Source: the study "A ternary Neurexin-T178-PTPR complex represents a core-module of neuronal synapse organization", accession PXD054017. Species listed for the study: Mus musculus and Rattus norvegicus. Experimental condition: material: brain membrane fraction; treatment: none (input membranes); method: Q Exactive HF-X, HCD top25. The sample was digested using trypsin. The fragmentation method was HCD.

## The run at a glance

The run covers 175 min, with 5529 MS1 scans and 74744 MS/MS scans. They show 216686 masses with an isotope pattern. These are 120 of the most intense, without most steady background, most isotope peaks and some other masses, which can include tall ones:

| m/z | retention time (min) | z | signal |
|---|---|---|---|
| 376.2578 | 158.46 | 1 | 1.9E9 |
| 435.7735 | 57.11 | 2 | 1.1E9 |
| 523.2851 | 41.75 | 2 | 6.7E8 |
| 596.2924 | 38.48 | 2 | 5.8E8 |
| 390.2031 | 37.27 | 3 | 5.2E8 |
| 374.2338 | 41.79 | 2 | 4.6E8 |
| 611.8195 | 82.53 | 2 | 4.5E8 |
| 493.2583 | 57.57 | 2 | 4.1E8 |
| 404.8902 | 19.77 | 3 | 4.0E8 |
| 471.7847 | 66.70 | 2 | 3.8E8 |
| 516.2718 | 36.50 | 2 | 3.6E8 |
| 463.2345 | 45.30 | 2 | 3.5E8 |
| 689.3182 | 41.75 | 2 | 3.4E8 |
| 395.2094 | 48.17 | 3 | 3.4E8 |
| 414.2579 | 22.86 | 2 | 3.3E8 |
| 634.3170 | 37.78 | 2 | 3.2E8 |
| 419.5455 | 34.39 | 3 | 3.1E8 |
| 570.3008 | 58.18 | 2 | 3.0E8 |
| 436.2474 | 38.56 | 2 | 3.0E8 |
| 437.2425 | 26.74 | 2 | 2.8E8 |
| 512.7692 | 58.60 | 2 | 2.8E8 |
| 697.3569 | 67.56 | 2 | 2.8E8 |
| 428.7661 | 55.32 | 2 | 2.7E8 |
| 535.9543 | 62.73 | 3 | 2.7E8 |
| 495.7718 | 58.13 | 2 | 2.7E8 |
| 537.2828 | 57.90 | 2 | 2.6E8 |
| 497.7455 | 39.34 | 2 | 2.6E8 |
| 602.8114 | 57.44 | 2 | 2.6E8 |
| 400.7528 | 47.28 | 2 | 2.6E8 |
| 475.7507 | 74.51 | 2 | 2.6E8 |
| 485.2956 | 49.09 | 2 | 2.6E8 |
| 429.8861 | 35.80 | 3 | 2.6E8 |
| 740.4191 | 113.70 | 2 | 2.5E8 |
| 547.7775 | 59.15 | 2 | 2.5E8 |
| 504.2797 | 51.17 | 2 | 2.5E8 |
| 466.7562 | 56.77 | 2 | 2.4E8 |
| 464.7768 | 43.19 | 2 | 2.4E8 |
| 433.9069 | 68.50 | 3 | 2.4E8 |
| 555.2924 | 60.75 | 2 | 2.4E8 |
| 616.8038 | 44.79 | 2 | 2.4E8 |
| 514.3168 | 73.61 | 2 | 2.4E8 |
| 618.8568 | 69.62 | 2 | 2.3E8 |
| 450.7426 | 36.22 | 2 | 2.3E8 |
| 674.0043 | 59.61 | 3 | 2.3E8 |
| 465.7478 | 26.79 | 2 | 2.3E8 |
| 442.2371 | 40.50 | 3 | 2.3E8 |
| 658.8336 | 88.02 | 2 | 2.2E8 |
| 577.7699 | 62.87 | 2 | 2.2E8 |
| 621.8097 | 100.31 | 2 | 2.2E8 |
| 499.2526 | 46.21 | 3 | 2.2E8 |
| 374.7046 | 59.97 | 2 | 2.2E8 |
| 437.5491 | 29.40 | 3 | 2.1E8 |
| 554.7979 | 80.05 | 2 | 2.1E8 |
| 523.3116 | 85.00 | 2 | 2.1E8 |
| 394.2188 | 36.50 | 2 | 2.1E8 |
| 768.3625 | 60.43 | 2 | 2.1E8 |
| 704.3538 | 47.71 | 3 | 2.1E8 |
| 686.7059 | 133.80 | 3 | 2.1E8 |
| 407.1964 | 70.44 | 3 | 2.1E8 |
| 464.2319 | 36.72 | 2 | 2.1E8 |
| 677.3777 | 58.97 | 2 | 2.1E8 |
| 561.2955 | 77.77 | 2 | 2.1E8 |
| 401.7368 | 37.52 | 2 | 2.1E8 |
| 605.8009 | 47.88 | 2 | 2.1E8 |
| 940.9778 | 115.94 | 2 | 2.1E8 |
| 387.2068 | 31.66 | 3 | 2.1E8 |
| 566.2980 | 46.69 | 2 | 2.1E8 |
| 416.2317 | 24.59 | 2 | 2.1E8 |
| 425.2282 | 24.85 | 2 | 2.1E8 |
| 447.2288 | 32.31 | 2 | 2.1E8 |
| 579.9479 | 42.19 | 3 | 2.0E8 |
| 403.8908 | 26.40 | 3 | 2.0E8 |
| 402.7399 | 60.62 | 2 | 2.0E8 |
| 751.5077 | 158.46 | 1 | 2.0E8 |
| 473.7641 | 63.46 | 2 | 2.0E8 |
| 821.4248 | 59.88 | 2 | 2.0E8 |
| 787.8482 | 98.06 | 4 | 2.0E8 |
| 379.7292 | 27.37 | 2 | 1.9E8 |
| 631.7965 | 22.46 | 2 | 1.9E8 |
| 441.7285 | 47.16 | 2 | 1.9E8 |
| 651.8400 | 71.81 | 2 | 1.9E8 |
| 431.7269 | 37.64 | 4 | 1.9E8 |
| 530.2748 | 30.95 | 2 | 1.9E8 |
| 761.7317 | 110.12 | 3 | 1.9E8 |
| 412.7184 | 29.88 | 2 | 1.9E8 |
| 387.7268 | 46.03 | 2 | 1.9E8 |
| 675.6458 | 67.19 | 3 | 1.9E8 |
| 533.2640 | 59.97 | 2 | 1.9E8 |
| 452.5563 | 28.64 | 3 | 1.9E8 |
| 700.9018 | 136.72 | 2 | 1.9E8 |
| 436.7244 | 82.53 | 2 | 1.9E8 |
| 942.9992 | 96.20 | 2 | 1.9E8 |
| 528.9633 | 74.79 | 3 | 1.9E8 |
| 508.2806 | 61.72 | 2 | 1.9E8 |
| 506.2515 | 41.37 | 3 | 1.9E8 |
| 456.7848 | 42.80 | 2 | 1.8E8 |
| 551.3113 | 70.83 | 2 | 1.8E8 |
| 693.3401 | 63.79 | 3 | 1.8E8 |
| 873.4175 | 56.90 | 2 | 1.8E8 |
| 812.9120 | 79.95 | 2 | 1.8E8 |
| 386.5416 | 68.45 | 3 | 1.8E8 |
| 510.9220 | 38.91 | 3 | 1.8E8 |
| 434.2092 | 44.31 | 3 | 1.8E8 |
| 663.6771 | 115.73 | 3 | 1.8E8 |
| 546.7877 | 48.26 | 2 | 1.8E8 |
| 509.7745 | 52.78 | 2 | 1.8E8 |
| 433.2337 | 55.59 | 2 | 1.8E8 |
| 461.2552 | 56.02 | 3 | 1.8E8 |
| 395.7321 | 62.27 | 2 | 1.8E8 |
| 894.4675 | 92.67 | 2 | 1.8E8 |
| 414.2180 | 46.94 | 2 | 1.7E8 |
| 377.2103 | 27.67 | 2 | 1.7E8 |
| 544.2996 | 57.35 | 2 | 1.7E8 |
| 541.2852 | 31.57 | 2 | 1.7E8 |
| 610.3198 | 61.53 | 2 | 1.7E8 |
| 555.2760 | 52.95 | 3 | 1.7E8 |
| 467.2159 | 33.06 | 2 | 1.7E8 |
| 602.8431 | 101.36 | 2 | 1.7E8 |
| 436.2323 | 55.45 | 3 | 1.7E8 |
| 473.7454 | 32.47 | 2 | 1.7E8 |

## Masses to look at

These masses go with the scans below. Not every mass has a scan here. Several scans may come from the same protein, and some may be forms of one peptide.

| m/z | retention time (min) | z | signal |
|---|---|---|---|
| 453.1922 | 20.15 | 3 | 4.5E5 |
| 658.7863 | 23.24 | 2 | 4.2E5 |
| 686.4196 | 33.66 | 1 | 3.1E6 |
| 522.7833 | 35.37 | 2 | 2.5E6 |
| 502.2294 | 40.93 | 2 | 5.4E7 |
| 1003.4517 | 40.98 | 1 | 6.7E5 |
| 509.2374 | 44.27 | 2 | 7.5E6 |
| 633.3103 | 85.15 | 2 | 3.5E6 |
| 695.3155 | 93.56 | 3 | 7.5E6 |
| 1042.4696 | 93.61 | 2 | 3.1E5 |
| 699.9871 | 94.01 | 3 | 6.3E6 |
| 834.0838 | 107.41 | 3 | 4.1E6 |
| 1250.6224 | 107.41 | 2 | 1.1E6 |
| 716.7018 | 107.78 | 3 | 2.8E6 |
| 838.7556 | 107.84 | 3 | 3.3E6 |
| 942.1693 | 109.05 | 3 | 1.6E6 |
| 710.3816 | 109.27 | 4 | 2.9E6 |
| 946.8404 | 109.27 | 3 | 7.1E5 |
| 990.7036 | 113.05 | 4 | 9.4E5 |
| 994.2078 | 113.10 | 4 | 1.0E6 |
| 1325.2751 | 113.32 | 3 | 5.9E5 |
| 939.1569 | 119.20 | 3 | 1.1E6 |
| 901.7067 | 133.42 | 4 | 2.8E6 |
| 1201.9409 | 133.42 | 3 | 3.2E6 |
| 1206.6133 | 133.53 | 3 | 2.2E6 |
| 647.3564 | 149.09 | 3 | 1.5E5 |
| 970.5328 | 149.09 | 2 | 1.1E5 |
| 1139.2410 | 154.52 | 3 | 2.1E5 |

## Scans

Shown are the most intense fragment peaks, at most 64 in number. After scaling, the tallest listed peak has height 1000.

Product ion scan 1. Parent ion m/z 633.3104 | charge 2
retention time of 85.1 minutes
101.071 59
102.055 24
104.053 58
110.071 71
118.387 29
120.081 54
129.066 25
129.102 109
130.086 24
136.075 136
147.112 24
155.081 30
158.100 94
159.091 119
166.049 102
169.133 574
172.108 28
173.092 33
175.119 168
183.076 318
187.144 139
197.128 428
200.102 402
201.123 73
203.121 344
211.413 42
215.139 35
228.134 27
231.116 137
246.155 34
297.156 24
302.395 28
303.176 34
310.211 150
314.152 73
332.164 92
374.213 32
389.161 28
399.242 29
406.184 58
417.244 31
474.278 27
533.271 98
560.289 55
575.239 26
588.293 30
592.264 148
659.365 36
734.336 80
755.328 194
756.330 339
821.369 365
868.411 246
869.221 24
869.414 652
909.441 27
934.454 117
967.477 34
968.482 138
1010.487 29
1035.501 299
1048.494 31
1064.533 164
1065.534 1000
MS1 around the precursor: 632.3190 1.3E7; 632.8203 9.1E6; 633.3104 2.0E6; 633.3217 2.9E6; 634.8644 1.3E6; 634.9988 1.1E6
First choice: MVTISC(+71.04)WAGAR (90%)
Protein: Intercellular adhesion molecule 5 (Icam5, Q60625)
Assigned peaks: 104.053 M immonium; 159.091 W immonium; 175.119 y1; 200.102 internal AGA; 203.121 a2; 231.116 b2; 246.155 y2; 303.176 y3; 314.152 b3-H2O; 332.164 b3; 374.213 y4; 560.289 y5; 734.336 y6; 821.369 y7; 934.454 y8; 1035.501 y9

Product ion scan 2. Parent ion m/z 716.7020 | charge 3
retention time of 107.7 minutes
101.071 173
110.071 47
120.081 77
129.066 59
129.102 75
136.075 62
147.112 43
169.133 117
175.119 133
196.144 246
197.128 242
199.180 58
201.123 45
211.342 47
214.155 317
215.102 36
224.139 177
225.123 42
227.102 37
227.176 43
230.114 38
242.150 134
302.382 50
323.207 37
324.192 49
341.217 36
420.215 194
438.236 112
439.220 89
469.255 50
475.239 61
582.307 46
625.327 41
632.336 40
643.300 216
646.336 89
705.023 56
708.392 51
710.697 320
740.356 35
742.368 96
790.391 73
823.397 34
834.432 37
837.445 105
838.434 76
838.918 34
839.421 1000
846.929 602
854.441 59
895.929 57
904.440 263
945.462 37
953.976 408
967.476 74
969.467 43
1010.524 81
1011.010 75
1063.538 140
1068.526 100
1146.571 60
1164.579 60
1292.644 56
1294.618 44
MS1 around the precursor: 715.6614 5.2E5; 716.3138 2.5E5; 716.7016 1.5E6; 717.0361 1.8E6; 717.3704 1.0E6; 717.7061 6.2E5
First choice: QLVDIREPETQPVC(+71.04)FFR (90%)
Protein: Intercellular adhesion molecule 5 (Icam5, Q60625)
Assigned peaks: 101.071 a1; 120.081 F immonium; 169.133 internal PV-CO; 175.119 y1; 197.128 internal PV; 214.155 a2; 215.102 internal VD; 224.139 b2-H2O; 225.123 b2-NH3; 227.102 internal EP; 230.114 internal TQ; 242.150 b2; 323.207 b3-H2O; 324.192 b3-NH3; 341.217 b3; 420.215 y6++; 438.236 b4-H2O; 439.220 b4-NH3; 469.255 y3; 582.307 b10-H2O++; 643.300 y4; 646.336 b11-H2O++; 710.697 prec-H2O+++; 742.368 y5; 790.391 y12++; 837.445 b7-NH3; 838.434 b7-NH3 iso1; 839.421 y6; 846.929 y13++; 895.929 y14-NH3++; 904.440 y14++; 945.462 y15-NH3++; 953.976 y15++; 967.476 y7; 1010.524 y16++; 1011.010 y16++ iso1; 1063.538 b9-NH3; 1068.526 y8; 1164.579 b10-NH3; 1292.644 b11-NH3; 1294.618 y10

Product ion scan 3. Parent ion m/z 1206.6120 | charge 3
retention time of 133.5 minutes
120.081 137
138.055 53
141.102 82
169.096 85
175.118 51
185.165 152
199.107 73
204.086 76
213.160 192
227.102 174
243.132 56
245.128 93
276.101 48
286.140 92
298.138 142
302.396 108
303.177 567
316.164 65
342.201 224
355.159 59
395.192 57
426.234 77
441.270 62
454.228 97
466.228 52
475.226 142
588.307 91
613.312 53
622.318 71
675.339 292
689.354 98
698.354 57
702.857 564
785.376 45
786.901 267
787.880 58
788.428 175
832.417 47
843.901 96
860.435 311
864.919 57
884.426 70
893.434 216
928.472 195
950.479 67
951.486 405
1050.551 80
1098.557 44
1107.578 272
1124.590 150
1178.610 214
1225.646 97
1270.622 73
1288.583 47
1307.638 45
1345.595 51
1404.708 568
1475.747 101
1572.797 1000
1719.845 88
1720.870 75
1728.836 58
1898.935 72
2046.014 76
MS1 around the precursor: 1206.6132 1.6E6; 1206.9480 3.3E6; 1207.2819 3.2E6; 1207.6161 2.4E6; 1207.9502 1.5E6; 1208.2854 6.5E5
First choice: VLEVDSERPVTC(+71.04)TLDGLFPAPEAGVYLSLGDQR (70%)
Protein: Intercellular adhesion molecule 5 (Icam5, Q60625), if the peptide is right
Assigned peaks: 120.081 F immonium; 141.102 internal PA-CO; 169.096 internal PA; 175.118 y1; 185.165 a2; 199.107 internal PE-CO; 213.160 b2; 227.102 internal PE; 243.132 internal LE; 245.128 internal FP; 276.101 internal TC(+71.04); 286.140 internal LDG; 298.138 internal APE; 303.177 y2; 316.164 internal FPA; 342.201 b3; 355.159 internal PEAG; 395.192 internal PAPE; 441.270 b4; 454.228 internal PEAGV; 466.228 internal PAPEA; 475.226 y4; 588.307 y5; 675.339 y6; 702.857 y13++; 786.901 y15++; 788.428 y7; 860.435 y16++; 864.919 b15++; 884.426 b16-H2O++; 893.434 b16++; 928.472 b8; 951.486 y8; 1050.551 y9; 1098.557 b20-H2O++; 1107.578 y10; 1124.590 b10; 1178.610 y11; 1225.646 b11; 1307.638 y12; 1404.708 y13; 1475.747 y14; 1572.797 y15; 1719.845 y16; 1720.870 y16 iso1; 1728.836 b15; 1898.935 b17; 2046.014 b18

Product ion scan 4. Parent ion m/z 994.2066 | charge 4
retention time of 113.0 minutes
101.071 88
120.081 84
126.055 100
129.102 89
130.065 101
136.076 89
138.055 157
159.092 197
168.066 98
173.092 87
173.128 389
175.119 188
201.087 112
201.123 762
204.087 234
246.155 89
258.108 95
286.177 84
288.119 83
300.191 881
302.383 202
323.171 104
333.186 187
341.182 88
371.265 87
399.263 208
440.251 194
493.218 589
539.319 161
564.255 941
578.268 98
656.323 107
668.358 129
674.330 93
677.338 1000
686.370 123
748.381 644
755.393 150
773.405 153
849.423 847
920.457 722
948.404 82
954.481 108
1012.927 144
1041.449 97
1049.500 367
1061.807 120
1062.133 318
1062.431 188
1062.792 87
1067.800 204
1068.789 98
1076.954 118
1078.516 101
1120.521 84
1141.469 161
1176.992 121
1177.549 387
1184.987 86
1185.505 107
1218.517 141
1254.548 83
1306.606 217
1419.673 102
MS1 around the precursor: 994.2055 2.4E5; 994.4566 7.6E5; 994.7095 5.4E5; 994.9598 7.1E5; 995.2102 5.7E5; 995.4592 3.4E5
First choice: TVVVSAESPPQMDESSC(+71.04)PSHQTWLEGAEATALAC(+57.02)SAR (65%)
Protein: Intercellular adhesion molecule 5 (Icam5, Q60625), if the peptide is right
Assigned peaks: 101.071 Q immonium; 159.092 W immonium; 173.092 internal AT; 173.128 a2; 175.119 y1; 201.087 internal AE; 201.123 b2; 246.155 y2; 258.108 internal EGA; 286.177 internal VVS; 288.119 internal SAE; 300.191 b3; 323.171 internal PPQ; 333.186 y3; 371.265 a4; 399.263 b4; 493.218 y4; 539.319 b6-H2O; 564.255 y5; 668.358 b7-H2O; 677.338 y6; 686.370 b7; 748.381 y7; 755.393 b8-H2O; 773.405 b8; 849.423 y8; 920.457 y9; 1049.500 y10; 1067.800 y29+++; 1078.516 y20++; 1120.521 y11; 1177.549 y12; 1306.606 y13; 1419.673 y14

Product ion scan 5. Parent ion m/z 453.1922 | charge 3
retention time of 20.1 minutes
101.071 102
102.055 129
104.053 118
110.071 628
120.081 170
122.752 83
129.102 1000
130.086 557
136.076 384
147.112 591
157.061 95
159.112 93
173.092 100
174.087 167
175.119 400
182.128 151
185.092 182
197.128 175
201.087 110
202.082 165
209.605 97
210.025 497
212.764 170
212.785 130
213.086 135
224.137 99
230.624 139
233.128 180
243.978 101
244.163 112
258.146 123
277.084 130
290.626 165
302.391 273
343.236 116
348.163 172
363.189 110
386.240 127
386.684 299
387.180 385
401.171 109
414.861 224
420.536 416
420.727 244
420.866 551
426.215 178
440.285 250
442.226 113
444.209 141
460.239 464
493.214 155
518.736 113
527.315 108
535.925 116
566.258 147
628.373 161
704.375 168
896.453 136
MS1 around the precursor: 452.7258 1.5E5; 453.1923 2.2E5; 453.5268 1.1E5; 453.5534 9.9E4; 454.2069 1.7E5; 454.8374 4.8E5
First choice: no peptide assigned

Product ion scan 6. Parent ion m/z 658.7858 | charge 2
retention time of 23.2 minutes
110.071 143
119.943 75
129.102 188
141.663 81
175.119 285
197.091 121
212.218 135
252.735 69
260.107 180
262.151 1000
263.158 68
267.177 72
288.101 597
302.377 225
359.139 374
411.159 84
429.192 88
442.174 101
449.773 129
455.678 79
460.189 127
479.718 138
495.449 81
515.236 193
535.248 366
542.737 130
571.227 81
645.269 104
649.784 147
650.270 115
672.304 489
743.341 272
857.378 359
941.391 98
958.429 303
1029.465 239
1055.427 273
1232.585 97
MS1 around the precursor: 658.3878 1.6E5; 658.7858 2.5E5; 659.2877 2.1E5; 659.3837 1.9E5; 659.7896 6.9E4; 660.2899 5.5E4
First choice: (+27.99)-C(+57.02)VATNAHGTDSR (90%)
Protein: Intercellular adhesion molecule 5 (Icam5, Q60625)
Assigned peaks: 110.071 H immonium; 175.119 y1; 260.107 a2; 262.151 y2; 263.158 y2 iso1; 288.101 b2; 359.139 b3; 411.159 internal HGTD; 429.192 y8++; 442.174 b4-H2O; 460.189 b4; 479.718 y9++; 515.236 y10++; 535.248 y5; 645.269 b6; 649.784 prec-H2O++; 650.270 prec-NH3++; 672.304 y6; 743.341 y7; 857.378 y8; 941.391 y9-NH3; 958.429 y9; 1029.465 y10; 1055.427 b10

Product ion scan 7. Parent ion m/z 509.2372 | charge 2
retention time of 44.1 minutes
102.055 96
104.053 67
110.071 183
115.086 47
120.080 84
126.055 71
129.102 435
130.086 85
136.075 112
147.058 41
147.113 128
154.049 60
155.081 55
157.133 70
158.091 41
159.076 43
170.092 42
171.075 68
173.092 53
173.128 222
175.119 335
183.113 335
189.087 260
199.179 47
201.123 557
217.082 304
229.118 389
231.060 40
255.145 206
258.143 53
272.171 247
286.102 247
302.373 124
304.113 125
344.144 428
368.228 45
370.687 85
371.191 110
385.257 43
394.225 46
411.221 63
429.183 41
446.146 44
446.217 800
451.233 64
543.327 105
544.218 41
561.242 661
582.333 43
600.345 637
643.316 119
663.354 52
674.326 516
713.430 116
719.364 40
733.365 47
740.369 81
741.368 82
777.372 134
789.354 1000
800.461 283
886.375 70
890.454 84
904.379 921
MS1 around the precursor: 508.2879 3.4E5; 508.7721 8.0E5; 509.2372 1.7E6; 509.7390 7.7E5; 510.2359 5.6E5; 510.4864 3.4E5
First choice: LDDLDC(+71.04)PR (75%)
Protein: Intercellular adhesion molecule 5 (Icam5, Q60625), if the peptide is right
Assigned peaks: 158.091 y1-NH3; 175.119 y1; 201.123 a2; 229.118 b2; 231.060 internal DD; 255.145 y2-NH3; 272.171 y2; 344.144 b3; 446.217 y3; 544.218 y4-NH3; 561.242 y4; 674.326 y5; 789.354 y6; 886.375 y7-H2O; 904.379 y7

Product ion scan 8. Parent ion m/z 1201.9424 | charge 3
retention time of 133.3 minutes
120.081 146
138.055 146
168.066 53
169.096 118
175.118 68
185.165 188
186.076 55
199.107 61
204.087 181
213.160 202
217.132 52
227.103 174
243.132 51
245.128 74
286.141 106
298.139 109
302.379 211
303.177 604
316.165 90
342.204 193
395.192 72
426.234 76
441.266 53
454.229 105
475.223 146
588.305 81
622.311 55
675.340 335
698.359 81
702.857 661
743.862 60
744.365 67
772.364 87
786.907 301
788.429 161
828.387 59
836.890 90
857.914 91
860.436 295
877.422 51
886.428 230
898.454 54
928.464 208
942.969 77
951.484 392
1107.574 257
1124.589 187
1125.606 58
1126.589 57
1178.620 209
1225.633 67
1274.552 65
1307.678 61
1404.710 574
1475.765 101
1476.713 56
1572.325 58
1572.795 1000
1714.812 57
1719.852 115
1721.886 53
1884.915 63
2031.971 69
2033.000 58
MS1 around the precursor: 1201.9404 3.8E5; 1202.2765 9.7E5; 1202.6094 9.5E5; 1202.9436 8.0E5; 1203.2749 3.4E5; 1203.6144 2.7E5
First choice: VLEVDSERPVTC(+57.02)TLDGLFPAPEAGVYLSLGDQR (99%)
Protein: Intercellular adhesion molecule 5 (Icam5, Q60625)
Assigned peaks: 120.081 F immonium; 169.096 internal PA; 175.118 y1; 185.165 a2; 199.107 internal PE-CO; 213.160 b2; 217.132 internal FP-CO; 227.103 internal PE; 243.132 internal LE; 245.128 internal FP; 286.141 internal LDG; 298.139 internal APE; 303.177 y2; 316.165 internal FPA; 342.204 b3; 395.192 internal PAPE; 441.266 b4; 454.229 internal PEAGV; 475.223 y4; 588.305 y5; 675.340 y6; 702.857 y13++; 743.862 b13++; 744.365 a7; 772.364 b7; 786.907 y15++; 788.429 y7; 857.914 b15++; 860.436 y16++; 877.422 b16-H2O++; 886.428 b16++; 928.464 b8; 942.969 b17++; 951.484 y8; 1107.574 y10; 1124.589 b10; 1125.606 b10 iso1; 1178.620 y11; 1225.633 b11; 1307.678 y12; 1404.710 y13; 1475.765 y14; 1572.795 y15; 1714.812 b15; 1719.852 y16; 1884.915 b17; 2031.971 b18; 2033.000 b18 iso1

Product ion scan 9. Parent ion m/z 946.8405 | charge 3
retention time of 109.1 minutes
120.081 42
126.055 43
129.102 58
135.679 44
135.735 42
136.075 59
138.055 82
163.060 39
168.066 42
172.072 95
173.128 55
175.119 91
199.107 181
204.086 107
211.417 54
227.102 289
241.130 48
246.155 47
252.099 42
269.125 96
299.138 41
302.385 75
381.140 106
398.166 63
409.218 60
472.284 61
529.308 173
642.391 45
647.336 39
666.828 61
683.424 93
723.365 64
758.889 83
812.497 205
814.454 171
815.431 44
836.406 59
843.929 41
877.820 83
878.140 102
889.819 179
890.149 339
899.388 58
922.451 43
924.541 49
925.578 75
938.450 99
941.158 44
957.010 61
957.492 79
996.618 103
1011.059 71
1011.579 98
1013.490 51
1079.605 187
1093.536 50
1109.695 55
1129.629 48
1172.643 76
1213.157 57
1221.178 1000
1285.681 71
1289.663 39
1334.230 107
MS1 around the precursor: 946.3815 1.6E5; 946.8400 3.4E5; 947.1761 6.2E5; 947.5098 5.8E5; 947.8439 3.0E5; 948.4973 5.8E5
First choice: GNPEPSVHC(+71.04)ARPEGGAVLALGLLGPVTR (65%)
Protein: Intercellular adhesion molecule 5 (Icam5, Q60625), if the peptide is right
Assigned peaks: 172.072 b2; 175.119 y1; 199.107 internal PE-CO; 227.102 internal PE; 241.130 a3; 252.099 b3-NH3; 269.125 b3; 381.140 b4-NH3; 398.166 b4; 472.284 y4; 529.308 y5; 642.391 y6; 812.497 y8; 889.819 y26+++; 890.149 y26+++ iso1; 925.578 y9; 941.158 prec-NH3+++; 996.618 y10; 1011.059 y20++; 1079.605 y21++; 1109.695 y11; 1172.643 y23++; 1221.178 y24++; 1285.681 y25++; 1334.230 y26++

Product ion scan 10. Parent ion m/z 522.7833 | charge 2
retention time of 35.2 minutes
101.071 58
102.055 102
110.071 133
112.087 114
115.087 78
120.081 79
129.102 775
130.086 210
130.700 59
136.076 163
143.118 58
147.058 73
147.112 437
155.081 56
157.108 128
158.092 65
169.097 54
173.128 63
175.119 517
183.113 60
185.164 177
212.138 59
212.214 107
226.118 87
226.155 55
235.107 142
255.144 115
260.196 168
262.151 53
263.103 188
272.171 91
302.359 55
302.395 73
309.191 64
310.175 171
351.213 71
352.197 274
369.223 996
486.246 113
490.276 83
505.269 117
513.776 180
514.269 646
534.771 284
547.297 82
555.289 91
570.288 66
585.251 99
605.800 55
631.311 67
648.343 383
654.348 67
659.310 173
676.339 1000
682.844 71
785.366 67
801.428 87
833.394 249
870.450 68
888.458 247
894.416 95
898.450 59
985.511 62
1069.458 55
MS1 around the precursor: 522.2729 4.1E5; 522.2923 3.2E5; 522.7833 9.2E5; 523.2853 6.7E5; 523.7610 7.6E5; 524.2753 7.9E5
First choice: RSFVGEPPR (99%)
Protein: Intercellular adhesion molecule 5 (Icam5, Q60625)
Assigned peaks: 102.055 E immonium; 112.087 R-NH3 immonium; 120.081 F immonium; 157.108 y1-H2O; 158.092 y1-NH3; 175.119 y1; 235.107 internal SF; 255.144 y2-NH3; 272.171 y2; 351.213 y3-H2O; 352.197 y3-NH3; 369.223 y3; 490.276 b4; 513.776 prec-H2O++; 514.269 prec-NH3++; 547.297 b5; 555.289 y5; 648.343 a6; 654.348 y6; 659.310 b6-NH3; 676.339 b6; 801.428 y7; 870.450 b8; 888.458 y8

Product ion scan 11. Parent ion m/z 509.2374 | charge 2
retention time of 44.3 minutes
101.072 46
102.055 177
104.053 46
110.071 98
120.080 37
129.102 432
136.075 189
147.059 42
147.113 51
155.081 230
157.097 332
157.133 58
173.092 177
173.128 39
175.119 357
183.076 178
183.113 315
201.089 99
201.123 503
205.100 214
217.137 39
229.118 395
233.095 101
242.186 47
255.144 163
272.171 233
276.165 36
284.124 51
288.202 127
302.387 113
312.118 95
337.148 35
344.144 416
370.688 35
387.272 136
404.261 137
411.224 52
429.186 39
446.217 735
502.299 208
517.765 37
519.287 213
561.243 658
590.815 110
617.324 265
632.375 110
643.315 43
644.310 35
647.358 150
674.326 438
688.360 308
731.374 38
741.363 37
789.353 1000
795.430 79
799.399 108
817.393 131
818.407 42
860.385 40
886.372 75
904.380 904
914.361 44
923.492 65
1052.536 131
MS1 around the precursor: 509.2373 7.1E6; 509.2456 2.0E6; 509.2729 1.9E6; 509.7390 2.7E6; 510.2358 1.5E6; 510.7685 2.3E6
First choice: LDDLDC(+71.04)PR (75%)
Protein: Intercellular adhesion molecule 5 (Icam5, Q60625), if the peptide is right
Assigned peaks: 175.119 y1; 201.123 a2; 229.118 b2; 255.144 y2-NH3; 272.171 y2; 344.144 b3; 429.186 y3-NH3; 446.217 y3; 561.243 y4; 674.326 y5; 789.353 y6; 886.372 y7-H2O; 904.380 y7

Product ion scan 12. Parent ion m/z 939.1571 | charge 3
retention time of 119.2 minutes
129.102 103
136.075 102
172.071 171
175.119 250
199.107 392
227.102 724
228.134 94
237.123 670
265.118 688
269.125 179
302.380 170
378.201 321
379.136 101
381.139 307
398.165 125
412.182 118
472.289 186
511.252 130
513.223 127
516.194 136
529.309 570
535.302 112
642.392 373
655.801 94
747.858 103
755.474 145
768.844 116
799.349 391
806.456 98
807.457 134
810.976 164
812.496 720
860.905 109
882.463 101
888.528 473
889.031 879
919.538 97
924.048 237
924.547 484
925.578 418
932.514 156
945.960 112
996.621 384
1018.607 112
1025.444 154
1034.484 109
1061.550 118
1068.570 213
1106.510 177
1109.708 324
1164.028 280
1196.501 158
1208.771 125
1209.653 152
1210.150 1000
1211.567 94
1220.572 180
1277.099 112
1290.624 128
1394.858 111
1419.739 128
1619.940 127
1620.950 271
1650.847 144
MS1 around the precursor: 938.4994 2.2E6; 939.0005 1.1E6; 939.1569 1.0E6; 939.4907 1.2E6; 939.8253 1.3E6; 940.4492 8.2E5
First choice: GNPEPSVHC(+47.98)ARPEGGAVLALGLLGPVTR (80%)
Protein: Intercellular adhesion molecule 5 (Icam5, Q60625), if the peptide is right
Assigned peaks: 172.071 b2; 175.119 y1; 228.134 y4-NH3++; 269.125 b3; 379.136 internal C(+47.98)AR; 381.139 b4-NH3; 398.165 b4; 412.182 internal PEGGA; 472.289 y4; 511.252 internal PEGGAV; 516.194 internal HC(+47.98)AR; 529.309 y5; 642.392 y6; 755.474 y7; 812.496 y8; 888.528 y18++; 889.031 y18++ iso1; 924.048 y19++; 924.547 y19++ iso1; 925.578 y9; 996.621 y10; 1109.708 y11; 1196.501 b11; 1208.771 y12; 1209.653 y24++; 1619.940 y17

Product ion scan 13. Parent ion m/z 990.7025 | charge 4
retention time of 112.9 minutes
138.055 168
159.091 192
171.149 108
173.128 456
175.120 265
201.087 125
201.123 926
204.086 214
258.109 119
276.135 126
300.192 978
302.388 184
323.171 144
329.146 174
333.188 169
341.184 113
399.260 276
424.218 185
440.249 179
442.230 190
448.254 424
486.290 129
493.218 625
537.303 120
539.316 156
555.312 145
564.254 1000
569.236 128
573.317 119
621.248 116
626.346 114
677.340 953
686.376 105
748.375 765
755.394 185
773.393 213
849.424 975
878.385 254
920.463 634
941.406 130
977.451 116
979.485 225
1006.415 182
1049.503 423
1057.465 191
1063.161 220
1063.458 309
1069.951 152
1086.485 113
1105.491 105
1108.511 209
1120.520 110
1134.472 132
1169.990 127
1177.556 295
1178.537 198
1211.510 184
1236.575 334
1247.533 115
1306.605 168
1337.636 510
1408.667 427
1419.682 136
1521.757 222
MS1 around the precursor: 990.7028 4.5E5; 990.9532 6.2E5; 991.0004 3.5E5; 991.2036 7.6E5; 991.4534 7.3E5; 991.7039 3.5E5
First choice: TVVVSAESPPQMDESSC(+57.02)PSHQTWLEGAEATALAC(+57.02)SAR (99%)
Protein: Intercellular adhesion molecule 5 (Icam5, Q60625)
Assigned peaks: 159.091 W immonium; 173.128 a2; 175.120 y1; 201.087 internal AE; 201.123 b2; 258.109 internal EGA; 300.192 b3; 323.171 internal PPQ; 329.146 internal GAEA; 333.188 y3; 399.260 b4; 486.290 b5; 493.218 y4; 539.316 b6-H2O; 564.254 y5; 569.236 internal PPQMD; 677.340 y6; 686.376 b7; 748.375 y7; 755.394 b8-H2O; 773.393 b8; 849.424 y8; 920.463 y9; 977.451 y18-H2O++; 1049.503 y10; 1063.458 b20++; 1177.556 y12; 1306.605 y13; 1419.682 y14

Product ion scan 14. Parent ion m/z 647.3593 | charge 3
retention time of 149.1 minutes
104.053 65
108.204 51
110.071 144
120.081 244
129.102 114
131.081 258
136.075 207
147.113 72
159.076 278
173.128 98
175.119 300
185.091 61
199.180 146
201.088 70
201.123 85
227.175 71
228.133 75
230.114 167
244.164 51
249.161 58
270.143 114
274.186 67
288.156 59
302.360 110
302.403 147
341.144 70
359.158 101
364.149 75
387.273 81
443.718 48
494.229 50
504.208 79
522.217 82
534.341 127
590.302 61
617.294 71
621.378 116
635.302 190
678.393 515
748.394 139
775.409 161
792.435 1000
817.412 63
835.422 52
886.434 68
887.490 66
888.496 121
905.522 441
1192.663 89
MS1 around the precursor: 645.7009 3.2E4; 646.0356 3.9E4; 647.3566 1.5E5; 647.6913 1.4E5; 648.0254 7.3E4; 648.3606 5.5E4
First choice: SAAEYLLSSLINGSFLVR (90%)
Protein: Tyrosine-protein kinase ABL2 (Abl2, Q4JIM5)
Assigned peaks: 120.081 F immonium; 131.081 a2; 136.075 Y immonium; 159.076 b2; 173.128 internal LS-CO; 175.119 y1; 199.180 internal LL-CO; 201.088 internal AE; 201.123 internal LS; 227.175 internal LL; 228.133 internal IN; 230.114 b3; 270.143 internal LSS-H2O; 274.186 y2; 288.156 internal LSS; 341.144 b4-H2O; 359.158 b4; 364.149 internal AEY; 387.273 y3; 494.229 a5; 504.208 b5-H2O; 522.217 b5; 534.341 y4; 617.294 b6-H2O; 621.378 y5; 635.302 b6; 678.393 y6; 748.394 b7; 775.409 y7-NH3; 792.435 y7; 817.412 b8-H2O; 835.422 b8; 888.496 y8-NH3; 905.522 y8; 1192.663 y11

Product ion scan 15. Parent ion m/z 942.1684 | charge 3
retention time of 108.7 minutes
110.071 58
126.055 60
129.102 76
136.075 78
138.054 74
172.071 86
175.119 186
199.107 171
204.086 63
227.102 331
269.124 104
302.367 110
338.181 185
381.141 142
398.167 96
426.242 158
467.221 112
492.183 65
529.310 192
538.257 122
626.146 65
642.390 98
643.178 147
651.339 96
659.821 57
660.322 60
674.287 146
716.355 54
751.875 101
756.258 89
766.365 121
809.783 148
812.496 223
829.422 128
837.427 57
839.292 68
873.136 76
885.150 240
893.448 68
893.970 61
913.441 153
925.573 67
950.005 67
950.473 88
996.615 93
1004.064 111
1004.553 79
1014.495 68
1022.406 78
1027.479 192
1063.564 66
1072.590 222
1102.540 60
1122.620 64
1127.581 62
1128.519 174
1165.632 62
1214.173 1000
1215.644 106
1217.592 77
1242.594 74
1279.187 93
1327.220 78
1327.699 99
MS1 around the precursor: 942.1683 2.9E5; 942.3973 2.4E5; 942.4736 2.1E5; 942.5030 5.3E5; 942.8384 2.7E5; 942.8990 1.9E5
First choice: GNPEPSVHC(+57.02)ARPEGGAVLALGLLGPVTR (90%)
Protein: Intercellular adhesion molecule 5 (Icam5, Q60625)
Assigned peaks: 110.071 H immonium; 172.071 b2; 175.119 y1; 269.124 b3; 381.141 b4-NH3; 398.167 b4; 529.310 y5; 642.390 y6; 812.496 y8; 885.150 y26+++; 925.573 y9; 950.473 b19++; 996.615 y10; 1004.064 y20++; 1004.553 y20++ iso1; 1072.590 y21++; 1165.632 y23++; 1214.173 y24++; 1327.220 y26++

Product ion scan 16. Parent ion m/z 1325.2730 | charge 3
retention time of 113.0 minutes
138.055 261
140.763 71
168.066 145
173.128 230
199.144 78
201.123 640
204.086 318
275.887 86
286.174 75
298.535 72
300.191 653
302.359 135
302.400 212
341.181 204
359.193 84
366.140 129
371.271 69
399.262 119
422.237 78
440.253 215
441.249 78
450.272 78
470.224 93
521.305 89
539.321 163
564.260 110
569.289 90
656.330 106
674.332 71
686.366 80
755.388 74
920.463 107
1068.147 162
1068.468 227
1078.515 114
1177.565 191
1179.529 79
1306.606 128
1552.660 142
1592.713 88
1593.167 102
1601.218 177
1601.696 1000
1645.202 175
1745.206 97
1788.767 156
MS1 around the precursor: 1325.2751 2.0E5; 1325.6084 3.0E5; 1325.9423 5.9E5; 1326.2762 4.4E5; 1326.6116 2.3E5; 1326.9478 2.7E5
First choice: unidentified

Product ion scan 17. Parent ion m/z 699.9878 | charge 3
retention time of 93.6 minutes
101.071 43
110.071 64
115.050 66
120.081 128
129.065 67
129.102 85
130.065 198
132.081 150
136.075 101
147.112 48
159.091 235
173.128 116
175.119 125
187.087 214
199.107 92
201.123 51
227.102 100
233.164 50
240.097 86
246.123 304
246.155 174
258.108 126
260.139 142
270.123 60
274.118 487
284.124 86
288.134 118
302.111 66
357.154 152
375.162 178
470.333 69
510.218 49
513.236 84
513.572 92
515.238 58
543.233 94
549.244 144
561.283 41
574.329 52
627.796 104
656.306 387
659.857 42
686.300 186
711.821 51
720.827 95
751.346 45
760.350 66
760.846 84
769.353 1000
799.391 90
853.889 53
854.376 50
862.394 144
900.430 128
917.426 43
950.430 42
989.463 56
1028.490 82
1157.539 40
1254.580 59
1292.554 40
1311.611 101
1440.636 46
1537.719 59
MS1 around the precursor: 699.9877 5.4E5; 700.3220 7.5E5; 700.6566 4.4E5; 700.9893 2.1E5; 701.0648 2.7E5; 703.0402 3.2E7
First choice: SWTWPEGPEQTLHC(+71.04)EAR (75%)
Protein: Intercellular adhesion molecule 5 (Icam5, Q60625), if the peptide is right
Assigned peaks: 101.071 Q immonium; 110.071 H immonium; 159.091 W immonium; 175.119 y1; 199.107 internal PE-CO; 227.102 internal PE; 240.097 internal EQ-H2O; 246.123 a2; 246.155 y2; 258.108 internal EQ; 260.139 internal WT-CO; 270.123 internal WT-H2O; 274.118 b2; 284.124 internal PEG; 288.134 internal WT; 357.154 b3-H2O; 375.162 b3; 510.218 internal PEGPE; 543.233 b4-H2O; 549.244 y4; 627.796 y10++; 656.306 y11++; 686.300 y5; 711.821 y12-H2O++; 720.827 y12++; 760.350 y13-H2O++; 760.846 y13-NH3++; 769.353 y13++; 799.391 y6; 900.430 y7; 1028.490 y8; 1157.539 y9; 1254.580 y10; 1311.611 y11; 1440.636 y12; 1537.719 y13

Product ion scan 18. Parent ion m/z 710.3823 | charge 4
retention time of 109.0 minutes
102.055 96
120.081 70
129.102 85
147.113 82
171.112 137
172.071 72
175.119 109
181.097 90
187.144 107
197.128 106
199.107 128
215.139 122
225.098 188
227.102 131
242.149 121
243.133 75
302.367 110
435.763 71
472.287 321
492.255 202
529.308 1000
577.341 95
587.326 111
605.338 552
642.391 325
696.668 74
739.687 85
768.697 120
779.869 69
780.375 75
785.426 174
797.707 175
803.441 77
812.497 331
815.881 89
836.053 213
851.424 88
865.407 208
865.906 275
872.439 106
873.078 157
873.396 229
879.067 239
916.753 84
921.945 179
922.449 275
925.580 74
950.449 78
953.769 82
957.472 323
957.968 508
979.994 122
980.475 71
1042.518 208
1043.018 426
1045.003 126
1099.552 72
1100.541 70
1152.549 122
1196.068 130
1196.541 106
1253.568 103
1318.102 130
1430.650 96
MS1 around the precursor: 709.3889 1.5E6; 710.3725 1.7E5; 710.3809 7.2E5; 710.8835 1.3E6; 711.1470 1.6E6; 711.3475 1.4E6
First choice: GNPE(+14.02)PSVHC(+57.02)ARPEGGAVLALGLLGPVTR (15%) or GNPEPSVHC(+57.02)ARPE(+14.02)GGAVLALGLLGPVTR (15%) or GNPEPSVHC(+57.02)AR(+14.02)PEGGAVLALGLLGPVTR (10%)
Protein: Intercellular adhesion molecule 5 (Icam5, Q60625), if the peptide is right
Assigned peaks, assuming the first: 102.055 E immonium; 172.071 b2; 175.119 y1; 242.149 internal ALG; 472.287 y4; 529.308 y5; 642.391 y6; 812.497 y8; 865.407 b17++; 865.906 b17++ iso1; 921.945 b18++; 922.449 b18++ iso1; 925.580 y9; 957.472 b19++; 957.968 b19++ iso1; 1042.518 b21++; 1043.018 b21++ iso1

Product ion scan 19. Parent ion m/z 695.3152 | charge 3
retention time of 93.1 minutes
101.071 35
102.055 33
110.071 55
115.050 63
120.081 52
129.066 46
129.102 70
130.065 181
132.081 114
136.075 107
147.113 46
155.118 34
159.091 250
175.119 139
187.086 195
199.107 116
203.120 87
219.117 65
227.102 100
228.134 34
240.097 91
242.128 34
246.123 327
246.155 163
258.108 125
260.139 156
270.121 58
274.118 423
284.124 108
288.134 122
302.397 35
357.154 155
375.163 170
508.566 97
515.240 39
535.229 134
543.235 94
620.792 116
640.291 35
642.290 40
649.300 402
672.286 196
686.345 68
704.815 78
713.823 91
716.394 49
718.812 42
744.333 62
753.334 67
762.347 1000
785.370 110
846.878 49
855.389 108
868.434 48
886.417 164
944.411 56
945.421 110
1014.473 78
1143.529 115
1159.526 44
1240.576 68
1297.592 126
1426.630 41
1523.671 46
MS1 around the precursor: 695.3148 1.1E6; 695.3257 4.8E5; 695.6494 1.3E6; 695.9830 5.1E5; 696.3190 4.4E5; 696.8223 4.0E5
First choice: SWTWPEGPEQTLHC(+57.02)EAR (99%)
Protein: Intercellular adhesion molecule 5 (Icam5, Q60625)
Assigned peaks: 101.071 Q immonium; 102.055 E immonium; 110.071 H immonium; 159.091 W immonium; 175.119 y1; 199.107 internal PE-CO; 227.102 internal PE; 240.097 internal EQ-H2O; 246.123 a2; 246.155 y2; 258.108 internal EQ; 260.139 internal WT-CO; 270.121 internal WT-H2O; 274.118 b2; 284.124 internal PEG; 288.134 internal WT; 357.154 b3-H2O; 375.163 b3; 535.229 y4; 543.235 b4-H2O; 620.792 y10++; 640.291 b5-H2O; 649.300 y11++; 672.286 y5; 704.815 y12-H2O++; 713.823 y12++; 753.334 y13-H2O++; 762.347 y13++; 785.370 y6; 886.417 y7; 1014.473 y8; 1143.529 y9; 1240.576 y10; 1297.592 y11; 1426.630 y12; 1523.671 y13

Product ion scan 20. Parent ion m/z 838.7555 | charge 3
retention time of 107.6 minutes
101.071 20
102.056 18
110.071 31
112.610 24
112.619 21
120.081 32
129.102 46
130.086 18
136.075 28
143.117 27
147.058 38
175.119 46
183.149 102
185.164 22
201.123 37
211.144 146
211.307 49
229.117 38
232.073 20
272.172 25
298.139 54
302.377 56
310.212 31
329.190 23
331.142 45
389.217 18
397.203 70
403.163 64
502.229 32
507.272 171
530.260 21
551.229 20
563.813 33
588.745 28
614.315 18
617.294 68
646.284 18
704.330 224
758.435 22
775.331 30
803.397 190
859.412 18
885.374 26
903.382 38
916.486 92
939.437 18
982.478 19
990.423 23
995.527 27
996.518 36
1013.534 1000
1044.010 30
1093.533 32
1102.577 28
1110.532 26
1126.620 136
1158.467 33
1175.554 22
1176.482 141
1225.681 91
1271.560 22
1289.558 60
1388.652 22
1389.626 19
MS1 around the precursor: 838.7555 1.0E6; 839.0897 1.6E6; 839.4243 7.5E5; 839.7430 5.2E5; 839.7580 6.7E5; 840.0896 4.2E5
First choice: VEC(+71.04)VGSEGASEGIVLPLVSSNSGPR (90%)
Protein: Intercellular adhesion molecule 5 (Icam5, Q60625)
Assigned peaks: 102.056 E immonium; 175.119 y1; 183.149 internal LP-CO; 201.123 a2; 211.144 internal LP; 229.117 b2; 272.172 y2; 310.212 internal VLP; 329.190 y3; 331.142 internal C(+71.04)VG; 403.163 b3; 502.229 b4; 507.272 y10++; 530.260 y5; 563.813 y11++; 617.294 y6; 646.284 b6; 704.330 y7; 775.331 b7; 803.397 y8; 885.374 b9-H2O; 903.382 b9; 916.486 y9; 990.423 b10; 995.527 y10-H2O; 996.518 y10-NH3; 1013.534 y10; 1126.620 y11; 1158.467 b12-H2O; 1176.482 b12; 1225.681 y12; 1271.560 b13-H2O; 1289.558 b13; 1388.652 b14

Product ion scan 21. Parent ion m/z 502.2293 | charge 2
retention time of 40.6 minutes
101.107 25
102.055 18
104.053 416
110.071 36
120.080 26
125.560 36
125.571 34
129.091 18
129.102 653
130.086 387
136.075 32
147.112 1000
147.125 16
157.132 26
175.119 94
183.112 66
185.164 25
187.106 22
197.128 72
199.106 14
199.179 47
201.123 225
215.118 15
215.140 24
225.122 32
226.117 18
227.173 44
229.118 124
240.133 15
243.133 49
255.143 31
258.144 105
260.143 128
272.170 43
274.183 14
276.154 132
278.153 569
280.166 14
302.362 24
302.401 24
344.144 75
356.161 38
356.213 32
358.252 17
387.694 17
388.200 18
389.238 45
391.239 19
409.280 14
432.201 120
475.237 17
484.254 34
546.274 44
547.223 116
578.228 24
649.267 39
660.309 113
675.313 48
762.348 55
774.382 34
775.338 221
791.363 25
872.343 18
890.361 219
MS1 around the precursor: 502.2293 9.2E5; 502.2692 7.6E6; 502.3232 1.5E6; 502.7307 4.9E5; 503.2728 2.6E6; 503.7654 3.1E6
First choice: LDDLDC(+57.02)PR (99%)
Protein: Intercellular adhesion molecule 5 (Icam5, Q60625)
Assigned peaks: 175.119 y1; 201.123 a2; 229.118 b2; 255.143 y2-NH3; 272.170 y2; 344.144 b3; 432.201 y3; 547.223 y4; 660.309 y5; 775.338 y6; 872.343 y7-H2O; 890.361 y7

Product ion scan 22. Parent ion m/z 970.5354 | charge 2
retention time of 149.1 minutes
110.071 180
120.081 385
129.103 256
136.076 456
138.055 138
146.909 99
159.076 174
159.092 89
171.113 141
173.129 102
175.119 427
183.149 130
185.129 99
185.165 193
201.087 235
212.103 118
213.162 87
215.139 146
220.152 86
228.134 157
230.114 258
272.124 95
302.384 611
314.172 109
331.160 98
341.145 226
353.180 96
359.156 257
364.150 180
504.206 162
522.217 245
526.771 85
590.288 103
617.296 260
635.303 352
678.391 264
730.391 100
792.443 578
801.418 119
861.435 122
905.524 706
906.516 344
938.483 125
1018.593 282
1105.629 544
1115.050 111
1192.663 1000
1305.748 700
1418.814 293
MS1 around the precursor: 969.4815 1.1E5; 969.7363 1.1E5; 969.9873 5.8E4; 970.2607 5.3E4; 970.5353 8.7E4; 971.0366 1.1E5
The same neutral mass as scan 14, in a different charge state and at about the same time. Shared peaks include that scan's b4, b5, b6, y1, y6, y7, y8 and y11.
First choice: SAAEYLLSSLINGSFLVR (90%)
Protein: Tyrosine-protein kinase ABL2 (Abl2, Q4JIM5)
Assigned peaks: 120.081 F immonium; 136.076 Y immonium; 159.076 b2; 175.119 y1; 185.165 internal LV-CO; 201.087 internal AE; 212.103 b3-H2O; 213.162 internal LV; 228.134 internal IN; 230.114 b3; 272.124 internal AAE; 331.160 a4; 341.145 b4-H2O; 359.156 b4; 364.150 internal AEY; 504.206 b5-H2O; 522.217 b5; 617.296 b6-H2O; 635.303 b6; 678.391 y6; 792.443 y7; 905.524 y8; 906.516 y8 iso1; 1018.593 y9; 1105.629 y10; 1192.663 y11; 1305.748 y12; 1418.814 y13

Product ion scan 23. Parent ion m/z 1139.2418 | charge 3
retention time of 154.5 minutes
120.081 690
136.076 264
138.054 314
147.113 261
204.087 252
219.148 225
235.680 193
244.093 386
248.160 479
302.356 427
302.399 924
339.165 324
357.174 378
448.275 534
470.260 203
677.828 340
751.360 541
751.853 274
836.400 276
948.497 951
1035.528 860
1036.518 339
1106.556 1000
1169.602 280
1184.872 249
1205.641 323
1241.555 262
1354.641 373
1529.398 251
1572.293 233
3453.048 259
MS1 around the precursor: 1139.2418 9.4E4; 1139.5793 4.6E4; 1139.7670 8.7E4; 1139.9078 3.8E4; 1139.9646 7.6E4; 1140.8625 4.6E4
First choice: ENLLGATESDPNLFVALYDFVASGDNTLSITK at M+1 (90%)
Protein: Tyrosine-protein kinase ABL2 (Abl2, Q4JIM5)
Assigned peaks: 120.081 F immonium; 136.076 Y immonium; 147.113 y1; 244.093 b2; 248.160 y2; 339.165 b3-H2O; 357.174 b3; 448.275 y4; 470.260 b4; 948.497 y9; 1035.528 y10; 1036.518 y10 iso1; 1106.556 y11; 1205.641 y12; 1241.555 b12; 1354.641 b13

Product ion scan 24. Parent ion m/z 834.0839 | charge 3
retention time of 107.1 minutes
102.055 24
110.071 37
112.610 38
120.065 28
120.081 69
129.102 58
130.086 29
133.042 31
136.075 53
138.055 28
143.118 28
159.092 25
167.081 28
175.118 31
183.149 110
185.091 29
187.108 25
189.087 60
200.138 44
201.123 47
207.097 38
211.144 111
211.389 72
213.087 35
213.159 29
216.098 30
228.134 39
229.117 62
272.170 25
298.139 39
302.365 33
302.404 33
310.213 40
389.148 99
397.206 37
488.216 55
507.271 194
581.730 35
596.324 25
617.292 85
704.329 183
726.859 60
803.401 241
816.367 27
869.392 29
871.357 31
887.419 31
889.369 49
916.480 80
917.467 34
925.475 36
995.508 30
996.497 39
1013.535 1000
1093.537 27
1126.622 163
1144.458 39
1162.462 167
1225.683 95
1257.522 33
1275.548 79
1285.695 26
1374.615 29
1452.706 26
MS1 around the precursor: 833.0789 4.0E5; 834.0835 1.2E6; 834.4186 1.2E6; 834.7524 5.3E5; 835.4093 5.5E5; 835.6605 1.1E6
Against scan 20, the neutral mass is about 14.01 Da lighter. The peaks in common include scan 20's y6, y7, y8, y9, y10, y10++, y11 and y12. Shifted by that mass: that scan's b3 to 389.148, b4 to 488.216, b9 to 889.369, b12 to 1162.462, b13 to 1275.548.
First choice: VEC(+57.02)VGSEGASEGIVLPLVSSNSGPR (99%)
Protein: Intercellular adhesion molecule 5 (Icam5, Q60625)
Assigned peaks: 102.055 E immonium; 133.042 C(cam) immonium; 175.118 y1; 183.149 internal LP-CO; 187.108 internal VS; 201.123 a2; 211.144 internal LP; 213.159 internal IV; 216.098 internal GAS; 229.117 b2; 272.170 y2; 310.213 internal VLP; 389.148 b3; 488.216 b4; 507.271 y10++; 617.292 y6; 704.329 y7; 803.401 y8; 871.357 b9-H2O; 889.369 b9; 916.480 y9; 1013.535 y10; 1126.622 y11; 1144.458 b12-H2O; 1162.462 b12; 1225.683 y12; 1275.548 b13; 1374.615 b14

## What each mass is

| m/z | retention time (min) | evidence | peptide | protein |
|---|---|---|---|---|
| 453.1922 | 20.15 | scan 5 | unlabelled | - |
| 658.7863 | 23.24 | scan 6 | (+27.99)-C(+57.02)VATNAHGTDSR | Icam5 |
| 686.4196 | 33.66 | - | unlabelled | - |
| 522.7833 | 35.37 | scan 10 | RSFVGEPPR | Icam5 |
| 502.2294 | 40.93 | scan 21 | LDDLDC(+57.02)PR | Icam5 |
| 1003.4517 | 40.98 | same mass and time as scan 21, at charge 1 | LDDLDC(+57.02)PR | Icam5 |
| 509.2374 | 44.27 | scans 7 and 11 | LDDLDC(+71.04)PR (uncertain) | Icam5, if the peptide is right |
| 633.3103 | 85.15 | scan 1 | MVTISC(+71.04)WAGAR | Icam5 |
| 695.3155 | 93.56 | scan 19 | SWTWPEGPEQTLHC(+57.02)EAR | Icam5 |
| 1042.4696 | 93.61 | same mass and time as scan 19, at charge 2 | SWTWPEGPEQTLHC(+57.02)EAR | Icam5 |
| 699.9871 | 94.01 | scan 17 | SWTWPEGPEQTLHC(+71.04)EAR (uncertain) | Icam5, if the peptide is right |
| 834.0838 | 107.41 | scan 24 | VEC(+57.02)VGSEGASEGIVLPLVSSNSGPR | Icam5 |
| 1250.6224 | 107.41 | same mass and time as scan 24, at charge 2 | VEC(+57.02)VGSEGASEGIVLPLVSSNSGPR | Icam5 |
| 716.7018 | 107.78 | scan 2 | QLVDIREPETQPVC(+71.04)FFR | Icam5 |
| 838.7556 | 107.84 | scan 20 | VEC(+71.04)VGSEGASEGIVLPLVSSNSGPR | Icam5 |
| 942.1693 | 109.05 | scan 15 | GNPEPSVHC(+57.02)ARPEGGAVLALGLLGPVTR | Icam5 |
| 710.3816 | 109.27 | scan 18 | GNPE(+14.02)PSVHC(+57.02)ARPEGGAVLALGLLGPVTR (only a guess) | Icam5, if the peptide is right |
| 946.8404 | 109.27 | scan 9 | GNPEPSVHC(+71.04)ARPEGGAVLALGLLGPVTR (uncertain) | Icam5, if the peptide is right |
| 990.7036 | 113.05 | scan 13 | TVVVSAESPPQMDESSC(+57.02)PSHQTWLEGAEATALAC(+57.02)SAR | Icam5 |
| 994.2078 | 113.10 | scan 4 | TVVVSAESPPQMDESSC(+71.04)PSHQTWLEGAEATALAC(+57.02)SAR (uncertain) | Icam5, if the peptide is right |
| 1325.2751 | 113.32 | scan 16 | unlabelled | - |
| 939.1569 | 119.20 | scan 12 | GNPEPSVHC(+47.98)ARPEGGAVLALGLLGPVTR (uncertain) | Icam5, if the peptide is right |
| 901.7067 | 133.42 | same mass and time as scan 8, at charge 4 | VLEVDSERPVTC(+57.02)TLDGLFPAPEAGVYLSLGDQR | Icam5 |
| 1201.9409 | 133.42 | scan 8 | VLEVDSERPVTC(+57.02)TLDGLFPAPEAGVYLSLGDQR | Icam5 |
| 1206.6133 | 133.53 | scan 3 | VLEVDSERPVTC(+71.04)TLDGLFPAPEAGVYLSLGDQR (uncertain) | Icam5, if the peptide is right |
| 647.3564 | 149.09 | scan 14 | SAAEYLLSSLINGSFLVR | Abl2 |
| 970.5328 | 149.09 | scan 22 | SAAEYLLSSLINGSFLVR | Abl2 |
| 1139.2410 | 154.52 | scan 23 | ENLLGATESDPNLFVALYDFVASGDNTLSITK at M+1 | Abl2 |

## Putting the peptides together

- Scans 1, 2, 6, 8, 10, 13, 15, 19, 20, 21 and 24: 10 peptides of Intercellular adhesion molecule 5 (Icam5, Q60625). These scans cover residues 86-102, 167-175, 238-270, 339-349, 410-462, 605-629, 656-692 and 724-735 of its 917 residues. Scans 3, 4, 7, 9, 11, 12, 17 and 18 may belong here too.
- Scans 14, 22 and 23: 2 peptides of Tyrosine-protein kinase ABL2 (Abl2, Q4JIM5). These scans cover residues 99-130 and 181-198 of its 1182 residues.